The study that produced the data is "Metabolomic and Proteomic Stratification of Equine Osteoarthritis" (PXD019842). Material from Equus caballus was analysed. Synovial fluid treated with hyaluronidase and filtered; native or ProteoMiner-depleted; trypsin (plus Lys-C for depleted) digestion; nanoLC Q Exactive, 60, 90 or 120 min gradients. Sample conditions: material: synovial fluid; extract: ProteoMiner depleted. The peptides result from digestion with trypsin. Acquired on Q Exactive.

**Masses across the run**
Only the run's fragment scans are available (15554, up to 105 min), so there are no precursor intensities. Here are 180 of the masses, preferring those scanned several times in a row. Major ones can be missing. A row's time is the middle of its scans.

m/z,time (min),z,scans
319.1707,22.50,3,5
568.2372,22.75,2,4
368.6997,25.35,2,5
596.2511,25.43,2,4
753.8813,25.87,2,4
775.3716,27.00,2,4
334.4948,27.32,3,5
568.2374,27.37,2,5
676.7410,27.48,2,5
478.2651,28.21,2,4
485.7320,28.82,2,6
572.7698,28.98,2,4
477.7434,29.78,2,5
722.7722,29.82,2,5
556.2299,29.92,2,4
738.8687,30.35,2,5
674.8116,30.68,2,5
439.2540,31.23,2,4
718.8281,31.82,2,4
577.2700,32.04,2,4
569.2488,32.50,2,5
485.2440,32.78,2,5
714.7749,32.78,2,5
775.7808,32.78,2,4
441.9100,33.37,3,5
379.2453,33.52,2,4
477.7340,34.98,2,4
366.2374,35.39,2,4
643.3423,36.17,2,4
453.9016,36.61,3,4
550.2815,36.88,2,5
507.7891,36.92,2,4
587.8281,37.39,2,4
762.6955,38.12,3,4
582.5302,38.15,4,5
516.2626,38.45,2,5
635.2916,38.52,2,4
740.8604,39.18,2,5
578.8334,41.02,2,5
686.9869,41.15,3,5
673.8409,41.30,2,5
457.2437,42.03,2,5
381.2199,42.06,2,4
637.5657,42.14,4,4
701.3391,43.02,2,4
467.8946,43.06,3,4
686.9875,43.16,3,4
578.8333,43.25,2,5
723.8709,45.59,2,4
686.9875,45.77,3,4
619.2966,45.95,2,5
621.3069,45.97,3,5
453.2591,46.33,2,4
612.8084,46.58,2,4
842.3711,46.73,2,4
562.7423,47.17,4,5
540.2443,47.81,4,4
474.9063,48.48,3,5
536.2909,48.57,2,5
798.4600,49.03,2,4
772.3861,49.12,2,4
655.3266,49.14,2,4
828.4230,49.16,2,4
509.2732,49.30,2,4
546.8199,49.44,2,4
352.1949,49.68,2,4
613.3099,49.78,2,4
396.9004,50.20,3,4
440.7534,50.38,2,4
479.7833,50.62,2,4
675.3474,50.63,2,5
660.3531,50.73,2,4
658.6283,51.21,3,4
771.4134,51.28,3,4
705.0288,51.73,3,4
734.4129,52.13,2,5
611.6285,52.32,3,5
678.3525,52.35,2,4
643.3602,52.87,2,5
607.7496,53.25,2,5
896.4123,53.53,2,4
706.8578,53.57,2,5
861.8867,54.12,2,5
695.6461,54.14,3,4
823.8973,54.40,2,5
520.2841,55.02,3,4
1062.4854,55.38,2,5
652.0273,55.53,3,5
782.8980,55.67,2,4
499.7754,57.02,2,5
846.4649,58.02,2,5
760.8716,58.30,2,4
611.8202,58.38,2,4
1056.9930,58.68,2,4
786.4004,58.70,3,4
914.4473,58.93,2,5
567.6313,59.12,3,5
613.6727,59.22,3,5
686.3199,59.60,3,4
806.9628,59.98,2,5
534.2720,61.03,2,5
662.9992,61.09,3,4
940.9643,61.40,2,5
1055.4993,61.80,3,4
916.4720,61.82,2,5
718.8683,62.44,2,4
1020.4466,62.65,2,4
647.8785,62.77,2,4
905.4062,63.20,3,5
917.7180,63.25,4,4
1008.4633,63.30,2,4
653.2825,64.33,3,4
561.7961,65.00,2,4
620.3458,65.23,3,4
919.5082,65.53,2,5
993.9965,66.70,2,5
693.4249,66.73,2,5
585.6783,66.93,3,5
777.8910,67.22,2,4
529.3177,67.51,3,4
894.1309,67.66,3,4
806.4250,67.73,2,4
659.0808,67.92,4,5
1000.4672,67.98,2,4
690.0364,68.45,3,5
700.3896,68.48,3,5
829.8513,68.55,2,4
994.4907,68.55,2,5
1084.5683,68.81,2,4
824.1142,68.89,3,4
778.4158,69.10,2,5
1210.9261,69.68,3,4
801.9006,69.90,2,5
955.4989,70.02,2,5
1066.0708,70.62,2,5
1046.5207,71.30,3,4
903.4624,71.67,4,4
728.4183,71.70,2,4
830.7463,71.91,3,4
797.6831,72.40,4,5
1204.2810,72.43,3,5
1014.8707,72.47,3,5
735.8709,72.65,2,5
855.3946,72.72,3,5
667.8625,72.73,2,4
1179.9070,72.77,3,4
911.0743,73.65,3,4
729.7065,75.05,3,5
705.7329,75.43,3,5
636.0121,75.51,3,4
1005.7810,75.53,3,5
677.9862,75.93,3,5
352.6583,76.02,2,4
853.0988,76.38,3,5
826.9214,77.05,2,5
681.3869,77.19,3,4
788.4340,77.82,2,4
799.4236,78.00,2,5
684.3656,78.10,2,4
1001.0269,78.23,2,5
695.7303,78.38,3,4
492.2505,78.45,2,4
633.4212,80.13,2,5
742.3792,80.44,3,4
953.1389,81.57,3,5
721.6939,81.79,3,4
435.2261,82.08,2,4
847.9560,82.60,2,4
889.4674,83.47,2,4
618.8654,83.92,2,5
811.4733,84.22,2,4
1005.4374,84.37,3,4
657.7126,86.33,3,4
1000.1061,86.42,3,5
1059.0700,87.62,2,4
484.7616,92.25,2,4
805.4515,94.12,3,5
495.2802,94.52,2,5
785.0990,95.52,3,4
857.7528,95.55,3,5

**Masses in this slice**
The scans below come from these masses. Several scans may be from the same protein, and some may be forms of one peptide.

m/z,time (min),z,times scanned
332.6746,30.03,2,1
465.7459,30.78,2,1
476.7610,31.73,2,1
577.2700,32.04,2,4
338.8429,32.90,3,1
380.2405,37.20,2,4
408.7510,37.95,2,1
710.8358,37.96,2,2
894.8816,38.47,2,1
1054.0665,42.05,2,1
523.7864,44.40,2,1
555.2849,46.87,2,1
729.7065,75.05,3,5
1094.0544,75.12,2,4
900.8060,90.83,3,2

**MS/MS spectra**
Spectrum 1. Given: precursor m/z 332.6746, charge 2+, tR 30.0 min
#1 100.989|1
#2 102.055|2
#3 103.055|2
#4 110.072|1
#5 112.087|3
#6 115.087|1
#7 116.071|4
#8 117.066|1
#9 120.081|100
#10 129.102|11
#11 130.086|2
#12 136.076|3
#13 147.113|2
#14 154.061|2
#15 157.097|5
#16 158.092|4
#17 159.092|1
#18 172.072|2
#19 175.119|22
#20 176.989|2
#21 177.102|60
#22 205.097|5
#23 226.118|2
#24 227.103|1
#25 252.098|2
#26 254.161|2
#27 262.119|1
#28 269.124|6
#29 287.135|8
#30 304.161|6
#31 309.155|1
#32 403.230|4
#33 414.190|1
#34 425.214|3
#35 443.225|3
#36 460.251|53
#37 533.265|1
Peptide call: FGGGQAK - 70%
Ion assignments: imm F (120.08), a2 (177.10), y5 (460.25), y1-H2O (129.10), b2 (205.10), y4 (403.23), y5-NH3 (443.23), y1 (147.11), y1-NH3 (130.09), int(GGG) (172.07), b3 (262.12)

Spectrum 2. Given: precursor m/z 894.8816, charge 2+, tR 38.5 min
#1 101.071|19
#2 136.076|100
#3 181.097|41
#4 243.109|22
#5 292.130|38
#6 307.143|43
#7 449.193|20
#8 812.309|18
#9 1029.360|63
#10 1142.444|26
Peptide call: YQQNILGC[+57.0215]TSSDDC[+57.0215]K - 90%
Ion assignments: imm Y (136.08), y9 (1029.36), y2 (307.14), b2 (292.13), y10 (1142.44), int(QN) (243.11), imm Q (101.07), y7 (812.31)

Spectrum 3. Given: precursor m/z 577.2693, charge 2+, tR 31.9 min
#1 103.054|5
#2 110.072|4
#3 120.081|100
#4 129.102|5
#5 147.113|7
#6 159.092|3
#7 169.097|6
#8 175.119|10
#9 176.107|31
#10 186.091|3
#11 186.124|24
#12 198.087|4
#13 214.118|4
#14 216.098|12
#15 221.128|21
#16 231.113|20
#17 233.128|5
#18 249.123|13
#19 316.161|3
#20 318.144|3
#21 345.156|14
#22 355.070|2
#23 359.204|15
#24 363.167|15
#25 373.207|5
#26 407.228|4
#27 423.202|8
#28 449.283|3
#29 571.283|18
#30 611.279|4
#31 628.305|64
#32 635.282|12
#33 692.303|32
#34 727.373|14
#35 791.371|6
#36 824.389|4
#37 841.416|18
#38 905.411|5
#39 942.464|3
Peptide call: FTNVGPDTM[+15.9949]R - 99%
Ion assignments: imm F (120.08), y6-CH4SO (628.31), y6 (692.30), int(NV-CO) (186.12), a2 (221.13), b2-H2O (231.11), y8-CH4SO (841.42), y5-CH4SO (571.28), y3-CH4SO (359.20), b3 (363.17), b3-H2O (345.16), y7-CH4SO (727.37), b2 (249.12), y5 (635.28), int(TN) (216.10), y1 (175.12), y3 (423.20), y7 (791.37), y8 (905.41), int(TN-H2O) (198.09), int(NV) (214.12), y9-CH4SO (942.46), y5++ (318.14)

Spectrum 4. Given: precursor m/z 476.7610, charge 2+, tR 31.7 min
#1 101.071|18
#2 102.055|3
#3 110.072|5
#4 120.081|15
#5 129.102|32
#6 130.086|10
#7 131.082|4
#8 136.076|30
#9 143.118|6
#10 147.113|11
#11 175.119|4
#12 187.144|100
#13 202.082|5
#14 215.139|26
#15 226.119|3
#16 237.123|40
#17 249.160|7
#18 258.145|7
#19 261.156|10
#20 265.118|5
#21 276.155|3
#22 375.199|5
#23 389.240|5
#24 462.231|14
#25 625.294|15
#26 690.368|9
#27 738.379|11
Peptide call: TLIYSNNK - 99%
Ion assignments: a2 (187.14), y1-H2O (129.10), imm Y (136.08), b2 (215.14), y5 (625.29), y4 (462.23), y1 (147.11), y6 (738.38), y2 (261.16), y1-NH3 (130.09), y3 (375.20), int(SN) (202.08)

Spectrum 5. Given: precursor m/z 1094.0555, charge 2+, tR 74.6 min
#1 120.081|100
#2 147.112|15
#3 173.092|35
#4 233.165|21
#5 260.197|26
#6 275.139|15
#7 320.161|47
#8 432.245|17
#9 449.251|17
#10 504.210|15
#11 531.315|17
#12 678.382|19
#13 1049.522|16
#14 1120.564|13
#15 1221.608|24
Peptide call: TAFISDFAITADGQAFVGDIK - 99%
Ion assignments: imm F (120.08), b3 (320.16), b2 (173.09), y2 (260.20), y12 (1221.61), y6 (678.38), y4 (432.25), y5 (531.32), y10 (1049.52), y1 (147.11), y11 (1120.56)

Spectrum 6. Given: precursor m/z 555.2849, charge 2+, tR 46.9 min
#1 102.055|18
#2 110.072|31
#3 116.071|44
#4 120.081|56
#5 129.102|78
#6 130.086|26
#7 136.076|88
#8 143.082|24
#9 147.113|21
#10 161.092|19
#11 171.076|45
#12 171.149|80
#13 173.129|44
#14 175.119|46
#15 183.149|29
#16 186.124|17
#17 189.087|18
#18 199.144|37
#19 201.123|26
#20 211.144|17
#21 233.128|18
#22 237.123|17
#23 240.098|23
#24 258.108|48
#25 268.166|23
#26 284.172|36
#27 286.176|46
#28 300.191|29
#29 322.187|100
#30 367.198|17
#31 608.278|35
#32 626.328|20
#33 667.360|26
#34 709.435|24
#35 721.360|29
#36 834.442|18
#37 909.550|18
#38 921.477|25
Peptide call: STSLLNGDFR - 99%
Ion assignments: y2 (322.19), imm F (120.08), b3-H2O (258.11), y1 (175.12), b2-H2O (171.08), y5 (608.28), y6 (721.36), y8 (921.48), a2 (161.09), y7 (834.44), b2 (189.09)

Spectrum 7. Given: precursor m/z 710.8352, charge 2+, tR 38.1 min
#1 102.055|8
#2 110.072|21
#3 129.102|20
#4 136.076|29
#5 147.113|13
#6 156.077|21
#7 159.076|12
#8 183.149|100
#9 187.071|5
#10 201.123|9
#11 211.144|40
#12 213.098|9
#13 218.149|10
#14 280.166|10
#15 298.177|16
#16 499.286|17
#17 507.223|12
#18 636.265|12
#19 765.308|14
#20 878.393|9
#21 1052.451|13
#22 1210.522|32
Peptide call: PLSASSIEEC[+57.0215]EAK - 99%
Ion assignments: a2 (183.15), b2 (211.14), y11 (1210.52), y1-H2O (129.10), b3 (298.18), y6 (765.31), y9 (1052.45), y1 (147.11), y4 (507.22), y5 (636.27), int(SA) (159.08), y2 (218.15), b3-H2O (280.17), y2-NH3 (201.12), y7 (878.39), imm E (102.06)

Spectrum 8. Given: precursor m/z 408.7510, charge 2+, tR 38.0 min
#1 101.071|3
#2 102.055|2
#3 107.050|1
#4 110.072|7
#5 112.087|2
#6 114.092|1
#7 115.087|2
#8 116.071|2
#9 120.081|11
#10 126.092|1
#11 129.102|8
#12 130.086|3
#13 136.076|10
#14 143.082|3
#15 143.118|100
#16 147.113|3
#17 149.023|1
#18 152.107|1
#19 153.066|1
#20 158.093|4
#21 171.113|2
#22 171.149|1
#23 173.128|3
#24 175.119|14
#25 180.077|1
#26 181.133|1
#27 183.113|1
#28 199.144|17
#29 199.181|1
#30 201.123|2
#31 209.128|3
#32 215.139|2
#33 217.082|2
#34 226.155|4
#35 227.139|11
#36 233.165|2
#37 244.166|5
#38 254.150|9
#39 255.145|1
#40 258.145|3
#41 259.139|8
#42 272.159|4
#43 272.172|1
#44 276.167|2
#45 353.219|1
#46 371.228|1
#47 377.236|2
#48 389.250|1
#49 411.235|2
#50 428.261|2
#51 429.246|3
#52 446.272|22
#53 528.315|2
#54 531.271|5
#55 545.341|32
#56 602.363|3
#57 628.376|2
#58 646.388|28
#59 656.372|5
Peptide call: [+57.0215]-LTVGLTR - 90%
Ion assignments: a1 (143.12), y5 (545.34), y6 (646.39), y4 (446.27), y1 (175.12), b2-H2O (254.15), y2-NH3 (259.14), a2 (244.17), y1-NH3 (158.09), b2 (272.16), int(TV-CO) (173.13), int(TVG) (258.15), y4-NH3 (429.25), y2 (276.17), y6-H2O (628.38), imm R-NH3 (112.09), y4-H2O (428.26), b1 (171.11), y5-NH3 (528.32), int(TV) (201.12), int(LT) (215.14), int(TV-H2O) (183.11), b3-H2O (353.22), y3 (389.25), b3 (371.23)

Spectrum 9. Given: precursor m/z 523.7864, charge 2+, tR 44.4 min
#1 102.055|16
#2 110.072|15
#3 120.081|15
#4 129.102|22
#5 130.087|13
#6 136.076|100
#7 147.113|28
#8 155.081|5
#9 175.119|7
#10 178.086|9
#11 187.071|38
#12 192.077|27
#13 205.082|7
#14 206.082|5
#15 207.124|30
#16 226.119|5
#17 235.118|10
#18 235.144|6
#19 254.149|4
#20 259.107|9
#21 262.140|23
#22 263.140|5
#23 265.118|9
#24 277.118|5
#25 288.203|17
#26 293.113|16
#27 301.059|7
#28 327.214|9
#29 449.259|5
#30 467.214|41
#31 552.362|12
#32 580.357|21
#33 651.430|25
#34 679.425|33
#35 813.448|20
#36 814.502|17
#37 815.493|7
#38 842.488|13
Peptide call: GLRPGVVYEG - 65%
Ion assignments: imm Y (136.08), y4 (467.21), y2-H2O (187.07), b7 (679.43), a7 (651.43), b6 (580.36), imm E (102.06), b8 (842.49), a6 (552.36), b3 (327.21), y2 (205.08), int(PGV) (254.15)

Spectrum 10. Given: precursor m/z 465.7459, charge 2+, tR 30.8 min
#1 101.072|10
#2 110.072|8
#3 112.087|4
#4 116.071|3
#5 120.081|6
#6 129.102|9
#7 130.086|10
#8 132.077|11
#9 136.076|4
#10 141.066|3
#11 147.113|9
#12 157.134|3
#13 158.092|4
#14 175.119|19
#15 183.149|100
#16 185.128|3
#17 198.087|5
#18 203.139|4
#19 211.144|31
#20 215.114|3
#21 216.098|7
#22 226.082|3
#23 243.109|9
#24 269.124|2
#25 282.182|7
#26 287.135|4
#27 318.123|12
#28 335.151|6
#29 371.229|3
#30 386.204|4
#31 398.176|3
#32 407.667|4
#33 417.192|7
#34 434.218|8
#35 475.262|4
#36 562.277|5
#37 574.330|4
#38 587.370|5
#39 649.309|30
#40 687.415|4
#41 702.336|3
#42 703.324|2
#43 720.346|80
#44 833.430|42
Peptide call: PLASQVC[+57.0215]R - 99%
Ion assignments: a2 (183.15), y6 (720.35), y7 (833.43), b2 (211.14), y5 (649.31), y1 (175.12), y2-NH3 (318.12), imm Q (101.07), y3 (434.22), int(SQ) (216.10), y3-NH3 (417.19), b3 (282.18), y2 (335.15), y4 (562.28), int(SQ-H2O) (198.09), imm R-NH3 (112.09), y1-NH3 (158.09), int(ASQ) (287.14), int(ASQV) (386.20), int(LA) (185.13), y6-H2O (702.34), int(LA-CO) (157.13), int(ASQ-H2O) (269.12), y6-NH3 (703.32)

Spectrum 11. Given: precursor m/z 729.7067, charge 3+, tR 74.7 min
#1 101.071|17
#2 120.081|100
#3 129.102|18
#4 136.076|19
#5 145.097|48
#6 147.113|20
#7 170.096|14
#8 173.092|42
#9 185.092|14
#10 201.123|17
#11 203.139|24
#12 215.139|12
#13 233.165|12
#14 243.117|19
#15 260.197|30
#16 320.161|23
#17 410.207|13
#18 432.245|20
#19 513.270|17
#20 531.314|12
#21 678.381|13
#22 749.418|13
The same neutral mass as scan 5, at another charge and at about the same time. Recurring here: that scan's b2, b3, y1, y2, y4, y5 and y6.
Peptide call: TAFISDFAITADGQAFVGDIK - 90%
Ion assignments: imm F (120.08), a2 (145.10), b2 (173.09), y2 (260.20), b3 (320.16), y4 (432.25), y1 (147.11), y1-H2O (129.10), imm Q (101.07), int(IS) (201.12), y6 (678.38), y7 (749.42), y5 (531.31), int(IT) (215.14)

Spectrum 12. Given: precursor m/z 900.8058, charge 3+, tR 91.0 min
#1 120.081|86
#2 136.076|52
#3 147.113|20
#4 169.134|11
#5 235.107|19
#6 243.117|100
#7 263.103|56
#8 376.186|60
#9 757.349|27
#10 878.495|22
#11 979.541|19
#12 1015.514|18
Peptide call: FDLVPVPPNLYGDFFTGDAYVILK - 90%
Ion assignments: imm F (120.08), b3 (376.19), b2 (263.10), imm Y (136.08), y8 (878.50), y1 (147.11), a2 (235.11), y18++ (1015.51)

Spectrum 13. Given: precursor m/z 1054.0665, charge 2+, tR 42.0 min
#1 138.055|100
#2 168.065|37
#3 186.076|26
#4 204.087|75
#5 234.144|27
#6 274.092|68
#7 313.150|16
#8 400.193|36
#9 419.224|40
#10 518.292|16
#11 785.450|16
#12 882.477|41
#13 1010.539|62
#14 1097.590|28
Peptide call: RQDQQIIQPQSPVAVGQSK - 90%
Ion assignments: b8 (1010.54), b7 (882.48), y4 (419.22), b3 (400.19), y11 (1097.59), y2 (234.14), y8 (785.45), int(PQS) (313.15), y5 (518.29)

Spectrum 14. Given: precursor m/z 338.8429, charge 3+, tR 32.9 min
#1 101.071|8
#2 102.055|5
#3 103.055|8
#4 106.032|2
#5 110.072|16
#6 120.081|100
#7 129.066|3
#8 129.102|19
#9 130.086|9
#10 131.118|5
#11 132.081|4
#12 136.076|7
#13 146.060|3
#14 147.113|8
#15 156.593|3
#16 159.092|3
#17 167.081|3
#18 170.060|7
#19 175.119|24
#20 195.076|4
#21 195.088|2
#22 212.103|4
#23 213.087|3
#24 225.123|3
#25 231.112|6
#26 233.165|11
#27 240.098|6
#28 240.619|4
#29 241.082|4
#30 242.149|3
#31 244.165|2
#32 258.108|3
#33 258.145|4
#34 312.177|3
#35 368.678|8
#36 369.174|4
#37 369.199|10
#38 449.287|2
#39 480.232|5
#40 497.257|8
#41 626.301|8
Peptide call: FLQEQGHR - 99%
Ion assignments: imm F (120.08), y1 (175.12), imm H (110.07), a2 (233.17), y3 (369.20), imm Q (101.07), y5 (626.30), y6-H2O++ (368.68), y4 (497.26), int(QE-H2O) (240.10), imm E (102.06), y4-NH3 (480.23), y4-NH3++ (240.62), y2 (312.18), int(LQ) (242.15), y2++ (156.59), int(QE) (258.11), int(GH) (195.09)

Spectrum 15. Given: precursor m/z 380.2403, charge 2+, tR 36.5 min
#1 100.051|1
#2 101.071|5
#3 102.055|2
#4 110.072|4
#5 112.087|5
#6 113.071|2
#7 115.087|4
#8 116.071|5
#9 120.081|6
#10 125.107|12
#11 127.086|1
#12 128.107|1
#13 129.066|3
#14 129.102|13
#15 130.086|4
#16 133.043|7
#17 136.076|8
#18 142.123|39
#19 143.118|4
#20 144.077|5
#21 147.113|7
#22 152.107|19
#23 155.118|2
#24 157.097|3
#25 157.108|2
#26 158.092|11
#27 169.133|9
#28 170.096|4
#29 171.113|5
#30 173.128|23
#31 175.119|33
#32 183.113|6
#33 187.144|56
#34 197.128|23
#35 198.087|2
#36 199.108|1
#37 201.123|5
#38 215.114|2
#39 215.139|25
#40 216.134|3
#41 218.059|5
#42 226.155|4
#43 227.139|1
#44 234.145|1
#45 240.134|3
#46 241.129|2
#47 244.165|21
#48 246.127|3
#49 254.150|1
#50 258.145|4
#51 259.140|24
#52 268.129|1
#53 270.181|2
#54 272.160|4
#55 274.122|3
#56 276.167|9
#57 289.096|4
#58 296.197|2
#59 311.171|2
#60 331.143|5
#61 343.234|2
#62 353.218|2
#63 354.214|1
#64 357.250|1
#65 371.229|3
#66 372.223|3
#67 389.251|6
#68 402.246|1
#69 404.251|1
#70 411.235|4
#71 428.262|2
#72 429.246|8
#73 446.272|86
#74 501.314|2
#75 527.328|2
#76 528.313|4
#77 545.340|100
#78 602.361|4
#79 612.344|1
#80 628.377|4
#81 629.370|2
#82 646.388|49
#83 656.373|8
Relative to scan 8, this peptide measures about 57.02 Da lighter. Shared peaks include scan 8's y1, y2, y3, y4, y5 and y6. Shifted by that mass: scan 8's b2 to 215.14.
Peptide call: LTVGLTR - 99%
Ion assignments: y5 (545.34), y4 (446.27), a2 (187.14), y6 (646.39), y1 (175.12), b2 (215.14), y2-NH3 (259.14), int(TV-CO) (173.13), b2-H2O (197.13), int(VG-CO) (129.10), y1-NH3 (158.09), y2 (276.17), y4-NH3 (429.25), int(TV-H2O) (183.11), y3 (389.25), int(TV) (201.12), int(GL) (171.11), imm R-NH3 (112.09), int(TVG) (258.15), int(GLT) (272.16), int(GL-CO) (143.12), y5-NH3 (528.31), y6-H2O (628.38), y3-NH3 (372.22), int(TVG-H2O) (240.13), int(VG) (157.10), b4 (371.23), int(VGL) (270.18), b4-H2O (353.22), b3-H2O (296.20), y5-H2O (527.33), y4-H2O (428.26), a4 (343.23), y1-H2O (157.11), int(GLT-H2O) (254.15)

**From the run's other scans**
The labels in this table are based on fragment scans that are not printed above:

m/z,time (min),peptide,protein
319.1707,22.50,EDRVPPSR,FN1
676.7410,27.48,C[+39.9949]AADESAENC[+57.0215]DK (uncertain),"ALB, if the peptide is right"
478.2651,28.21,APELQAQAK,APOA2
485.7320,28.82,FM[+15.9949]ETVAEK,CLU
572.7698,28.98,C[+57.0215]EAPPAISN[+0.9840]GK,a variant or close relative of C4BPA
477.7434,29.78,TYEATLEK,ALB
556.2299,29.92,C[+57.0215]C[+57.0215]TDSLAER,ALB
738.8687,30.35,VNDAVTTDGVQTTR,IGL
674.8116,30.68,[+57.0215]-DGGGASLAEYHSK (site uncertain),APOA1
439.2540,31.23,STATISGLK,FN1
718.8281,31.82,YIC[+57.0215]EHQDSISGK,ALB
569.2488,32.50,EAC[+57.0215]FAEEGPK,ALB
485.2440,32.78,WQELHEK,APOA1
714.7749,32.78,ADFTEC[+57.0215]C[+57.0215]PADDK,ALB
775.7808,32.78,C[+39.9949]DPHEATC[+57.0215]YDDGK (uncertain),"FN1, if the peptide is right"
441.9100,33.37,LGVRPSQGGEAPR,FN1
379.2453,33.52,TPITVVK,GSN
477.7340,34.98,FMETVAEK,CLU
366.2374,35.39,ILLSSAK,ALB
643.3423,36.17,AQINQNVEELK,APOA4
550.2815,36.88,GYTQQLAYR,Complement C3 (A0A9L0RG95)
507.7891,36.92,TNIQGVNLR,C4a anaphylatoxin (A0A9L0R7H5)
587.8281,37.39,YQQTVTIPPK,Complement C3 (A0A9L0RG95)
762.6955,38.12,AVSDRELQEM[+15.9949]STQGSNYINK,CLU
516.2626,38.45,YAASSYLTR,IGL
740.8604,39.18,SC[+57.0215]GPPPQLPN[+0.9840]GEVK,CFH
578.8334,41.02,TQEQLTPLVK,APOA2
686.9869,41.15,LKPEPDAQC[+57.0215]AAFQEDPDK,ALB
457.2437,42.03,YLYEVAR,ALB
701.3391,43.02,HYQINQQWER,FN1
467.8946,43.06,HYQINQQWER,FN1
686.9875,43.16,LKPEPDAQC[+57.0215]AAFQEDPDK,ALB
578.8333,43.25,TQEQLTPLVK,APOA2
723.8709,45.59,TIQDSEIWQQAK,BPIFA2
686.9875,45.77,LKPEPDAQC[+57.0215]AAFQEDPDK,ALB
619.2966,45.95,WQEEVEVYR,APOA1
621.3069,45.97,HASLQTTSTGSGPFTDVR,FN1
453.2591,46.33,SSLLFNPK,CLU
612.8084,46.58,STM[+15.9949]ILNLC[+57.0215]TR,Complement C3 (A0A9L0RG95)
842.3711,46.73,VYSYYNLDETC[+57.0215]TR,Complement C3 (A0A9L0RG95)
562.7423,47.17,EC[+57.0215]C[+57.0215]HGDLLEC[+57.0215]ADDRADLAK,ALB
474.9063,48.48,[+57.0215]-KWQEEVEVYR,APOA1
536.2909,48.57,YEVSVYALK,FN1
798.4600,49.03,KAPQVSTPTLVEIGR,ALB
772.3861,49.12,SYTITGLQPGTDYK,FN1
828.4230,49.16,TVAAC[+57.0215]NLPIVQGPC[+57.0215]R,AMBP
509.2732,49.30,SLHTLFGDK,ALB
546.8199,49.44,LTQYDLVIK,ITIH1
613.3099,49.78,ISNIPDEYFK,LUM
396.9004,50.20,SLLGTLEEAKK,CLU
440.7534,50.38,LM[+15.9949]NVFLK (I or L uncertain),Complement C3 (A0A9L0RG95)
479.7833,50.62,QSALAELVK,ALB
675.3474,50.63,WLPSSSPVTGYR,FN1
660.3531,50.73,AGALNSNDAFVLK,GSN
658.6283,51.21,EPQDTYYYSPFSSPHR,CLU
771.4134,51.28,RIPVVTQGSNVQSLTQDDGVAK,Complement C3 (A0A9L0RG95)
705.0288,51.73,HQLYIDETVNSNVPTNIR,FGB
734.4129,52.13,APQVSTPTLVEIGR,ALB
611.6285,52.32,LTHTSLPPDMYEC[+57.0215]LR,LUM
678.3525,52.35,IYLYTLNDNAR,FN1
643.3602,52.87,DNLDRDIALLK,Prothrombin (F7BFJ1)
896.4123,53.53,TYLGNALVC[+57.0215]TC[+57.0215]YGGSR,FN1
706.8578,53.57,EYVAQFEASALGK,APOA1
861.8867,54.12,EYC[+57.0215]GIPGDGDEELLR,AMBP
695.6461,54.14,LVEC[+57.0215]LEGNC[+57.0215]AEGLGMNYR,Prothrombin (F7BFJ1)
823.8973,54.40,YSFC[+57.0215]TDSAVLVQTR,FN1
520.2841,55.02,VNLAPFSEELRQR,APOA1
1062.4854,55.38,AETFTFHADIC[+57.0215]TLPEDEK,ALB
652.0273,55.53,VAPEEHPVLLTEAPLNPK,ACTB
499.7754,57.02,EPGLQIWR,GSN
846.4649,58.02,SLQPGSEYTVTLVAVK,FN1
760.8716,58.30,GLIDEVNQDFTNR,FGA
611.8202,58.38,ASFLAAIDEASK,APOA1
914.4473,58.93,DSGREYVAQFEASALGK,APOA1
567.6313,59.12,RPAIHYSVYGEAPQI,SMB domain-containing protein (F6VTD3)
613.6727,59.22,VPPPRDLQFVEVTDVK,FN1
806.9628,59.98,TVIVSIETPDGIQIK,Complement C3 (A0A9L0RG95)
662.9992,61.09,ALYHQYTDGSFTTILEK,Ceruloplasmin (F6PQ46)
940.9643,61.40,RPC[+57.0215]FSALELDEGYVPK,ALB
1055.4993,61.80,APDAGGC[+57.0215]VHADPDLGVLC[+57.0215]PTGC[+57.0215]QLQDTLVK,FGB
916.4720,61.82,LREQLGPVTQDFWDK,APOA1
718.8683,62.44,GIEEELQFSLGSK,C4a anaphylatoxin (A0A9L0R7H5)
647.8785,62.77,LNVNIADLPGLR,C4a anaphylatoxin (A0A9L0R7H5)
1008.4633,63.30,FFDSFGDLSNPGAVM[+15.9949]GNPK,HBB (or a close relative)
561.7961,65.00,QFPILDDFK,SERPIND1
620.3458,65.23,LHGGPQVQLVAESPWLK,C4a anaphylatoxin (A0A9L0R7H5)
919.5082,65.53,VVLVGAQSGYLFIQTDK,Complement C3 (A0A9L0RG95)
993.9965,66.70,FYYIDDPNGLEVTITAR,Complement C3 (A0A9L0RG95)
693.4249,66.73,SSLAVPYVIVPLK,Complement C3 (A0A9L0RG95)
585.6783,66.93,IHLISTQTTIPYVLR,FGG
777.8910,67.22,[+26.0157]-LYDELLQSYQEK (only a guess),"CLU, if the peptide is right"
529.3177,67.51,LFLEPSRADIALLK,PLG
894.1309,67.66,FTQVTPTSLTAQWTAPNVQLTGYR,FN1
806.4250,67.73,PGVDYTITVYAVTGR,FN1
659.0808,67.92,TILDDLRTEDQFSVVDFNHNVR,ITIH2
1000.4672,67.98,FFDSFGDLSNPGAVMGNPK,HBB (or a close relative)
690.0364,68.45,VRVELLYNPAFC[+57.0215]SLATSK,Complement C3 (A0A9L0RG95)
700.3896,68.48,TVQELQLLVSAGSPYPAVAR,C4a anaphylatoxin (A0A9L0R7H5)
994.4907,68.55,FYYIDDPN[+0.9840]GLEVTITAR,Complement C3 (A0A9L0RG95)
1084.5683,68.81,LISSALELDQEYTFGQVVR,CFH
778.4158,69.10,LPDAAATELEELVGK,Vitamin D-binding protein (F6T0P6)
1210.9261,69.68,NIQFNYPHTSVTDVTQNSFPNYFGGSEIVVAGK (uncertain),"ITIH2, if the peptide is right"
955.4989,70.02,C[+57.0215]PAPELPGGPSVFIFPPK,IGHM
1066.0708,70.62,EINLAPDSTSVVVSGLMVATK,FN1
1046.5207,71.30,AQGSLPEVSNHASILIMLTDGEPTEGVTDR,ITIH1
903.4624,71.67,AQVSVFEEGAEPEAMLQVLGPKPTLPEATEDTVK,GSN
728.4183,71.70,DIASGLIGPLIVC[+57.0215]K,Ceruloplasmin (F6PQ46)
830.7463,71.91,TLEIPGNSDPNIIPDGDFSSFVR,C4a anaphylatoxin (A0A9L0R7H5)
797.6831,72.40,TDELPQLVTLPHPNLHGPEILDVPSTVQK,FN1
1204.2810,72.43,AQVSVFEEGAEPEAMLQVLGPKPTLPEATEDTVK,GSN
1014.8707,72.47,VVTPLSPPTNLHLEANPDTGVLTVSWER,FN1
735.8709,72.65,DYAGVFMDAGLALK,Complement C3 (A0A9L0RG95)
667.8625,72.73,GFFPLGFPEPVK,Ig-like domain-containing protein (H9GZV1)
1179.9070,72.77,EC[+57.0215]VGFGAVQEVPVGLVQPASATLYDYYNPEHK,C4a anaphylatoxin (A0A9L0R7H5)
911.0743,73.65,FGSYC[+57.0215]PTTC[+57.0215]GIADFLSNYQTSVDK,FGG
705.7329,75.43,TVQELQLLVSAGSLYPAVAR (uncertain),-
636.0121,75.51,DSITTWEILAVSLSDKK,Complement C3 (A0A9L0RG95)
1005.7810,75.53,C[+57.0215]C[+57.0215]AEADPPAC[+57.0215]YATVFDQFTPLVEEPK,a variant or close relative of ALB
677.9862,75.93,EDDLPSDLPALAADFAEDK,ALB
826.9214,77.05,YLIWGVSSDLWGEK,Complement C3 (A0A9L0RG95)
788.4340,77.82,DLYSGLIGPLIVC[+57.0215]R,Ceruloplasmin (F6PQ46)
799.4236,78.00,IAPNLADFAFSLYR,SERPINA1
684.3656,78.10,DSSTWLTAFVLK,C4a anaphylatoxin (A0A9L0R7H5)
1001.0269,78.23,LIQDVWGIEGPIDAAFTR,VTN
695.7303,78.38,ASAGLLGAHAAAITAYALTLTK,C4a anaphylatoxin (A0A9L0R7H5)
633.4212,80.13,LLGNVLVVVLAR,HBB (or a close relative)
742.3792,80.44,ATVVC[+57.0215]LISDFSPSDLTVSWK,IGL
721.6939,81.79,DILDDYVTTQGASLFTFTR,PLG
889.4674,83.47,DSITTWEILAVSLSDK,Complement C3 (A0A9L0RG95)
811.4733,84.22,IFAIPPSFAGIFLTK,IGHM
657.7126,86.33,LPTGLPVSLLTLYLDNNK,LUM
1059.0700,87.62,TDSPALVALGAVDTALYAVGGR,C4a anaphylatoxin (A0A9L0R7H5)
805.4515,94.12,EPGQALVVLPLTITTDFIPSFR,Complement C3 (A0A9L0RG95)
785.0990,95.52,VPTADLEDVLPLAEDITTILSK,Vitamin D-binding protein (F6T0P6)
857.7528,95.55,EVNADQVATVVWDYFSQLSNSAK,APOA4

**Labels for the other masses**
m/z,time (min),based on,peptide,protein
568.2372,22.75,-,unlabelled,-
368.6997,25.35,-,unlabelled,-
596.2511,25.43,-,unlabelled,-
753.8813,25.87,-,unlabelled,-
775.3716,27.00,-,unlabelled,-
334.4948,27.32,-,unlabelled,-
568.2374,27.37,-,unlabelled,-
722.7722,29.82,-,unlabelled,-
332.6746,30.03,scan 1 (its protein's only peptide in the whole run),FGGGQAK (uncertain),"MARS1, if the peptide is right (rests on one peptide)"
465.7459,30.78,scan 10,PLASQVC[+57.0215]R,F12
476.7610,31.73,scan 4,TLIYSNNK,a variant or close relative of IGL
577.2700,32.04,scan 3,FTNVGPDTM[+15.9949]R,FN1
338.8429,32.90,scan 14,FLQEQGHR,a variant or close relative of C8G
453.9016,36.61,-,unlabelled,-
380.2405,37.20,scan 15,LTVGLTR,FN1
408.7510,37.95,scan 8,[+57.0215]-LTVGLTR,FN1
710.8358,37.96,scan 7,PLSASSIEEC[+57.0215]EAK,PLG
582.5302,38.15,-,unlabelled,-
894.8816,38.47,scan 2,YQQNILGC[+57.0215]TSSDDC[+57.0215]K,TCN2
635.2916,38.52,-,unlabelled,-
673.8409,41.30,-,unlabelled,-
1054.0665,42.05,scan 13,RQDQQIIQPQSPVAVGQSK,FN1
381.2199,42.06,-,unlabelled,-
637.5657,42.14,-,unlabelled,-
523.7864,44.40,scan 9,GLRPGVVYEG (uncertain),"FN1, if the peptide is right"
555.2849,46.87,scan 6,STSLLNGDFR,ITIH1
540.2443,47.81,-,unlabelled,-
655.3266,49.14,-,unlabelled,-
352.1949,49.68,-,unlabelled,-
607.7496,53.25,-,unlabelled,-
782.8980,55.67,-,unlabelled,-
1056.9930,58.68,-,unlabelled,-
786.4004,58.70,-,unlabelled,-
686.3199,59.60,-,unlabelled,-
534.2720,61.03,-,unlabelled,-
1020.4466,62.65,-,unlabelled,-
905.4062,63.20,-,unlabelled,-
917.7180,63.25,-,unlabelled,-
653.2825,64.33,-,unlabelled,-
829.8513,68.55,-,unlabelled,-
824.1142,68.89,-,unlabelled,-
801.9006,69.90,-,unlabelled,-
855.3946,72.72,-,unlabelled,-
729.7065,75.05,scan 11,TAFISDFAITADGQAFVGDIK,ITIH1
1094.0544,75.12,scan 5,TAFISDFAITADGQAFVGDIK,ITIH1
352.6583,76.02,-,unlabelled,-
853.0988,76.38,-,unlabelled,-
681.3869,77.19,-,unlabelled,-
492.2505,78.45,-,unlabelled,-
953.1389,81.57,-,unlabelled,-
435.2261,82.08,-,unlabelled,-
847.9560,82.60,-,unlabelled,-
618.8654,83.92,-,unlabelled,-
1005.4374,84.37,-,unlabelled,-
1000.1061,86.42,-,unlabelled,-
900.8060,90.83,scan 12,FDLVPVPPNLYGDFFTGDAYVILK,GSN
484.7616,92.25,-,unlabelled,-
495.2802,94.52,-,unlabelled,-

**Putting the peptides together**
- Scans 3, 8, 13 and 15: 3 peptides of Fibronectin (FN1, Q28377). These scans cover residues 31-49, 1029-1035 and 1366-1375 of its 2477 residues. Scan 9 may belong here too.
- Scans 5, 6 and 11: 2 peptides of Inter-alpha-trypsin inhibitor heavy chain H1 (ITIH1, A0A9L0S1S1). These scans cover residues 93-113 and 247-256 of its 908 residues.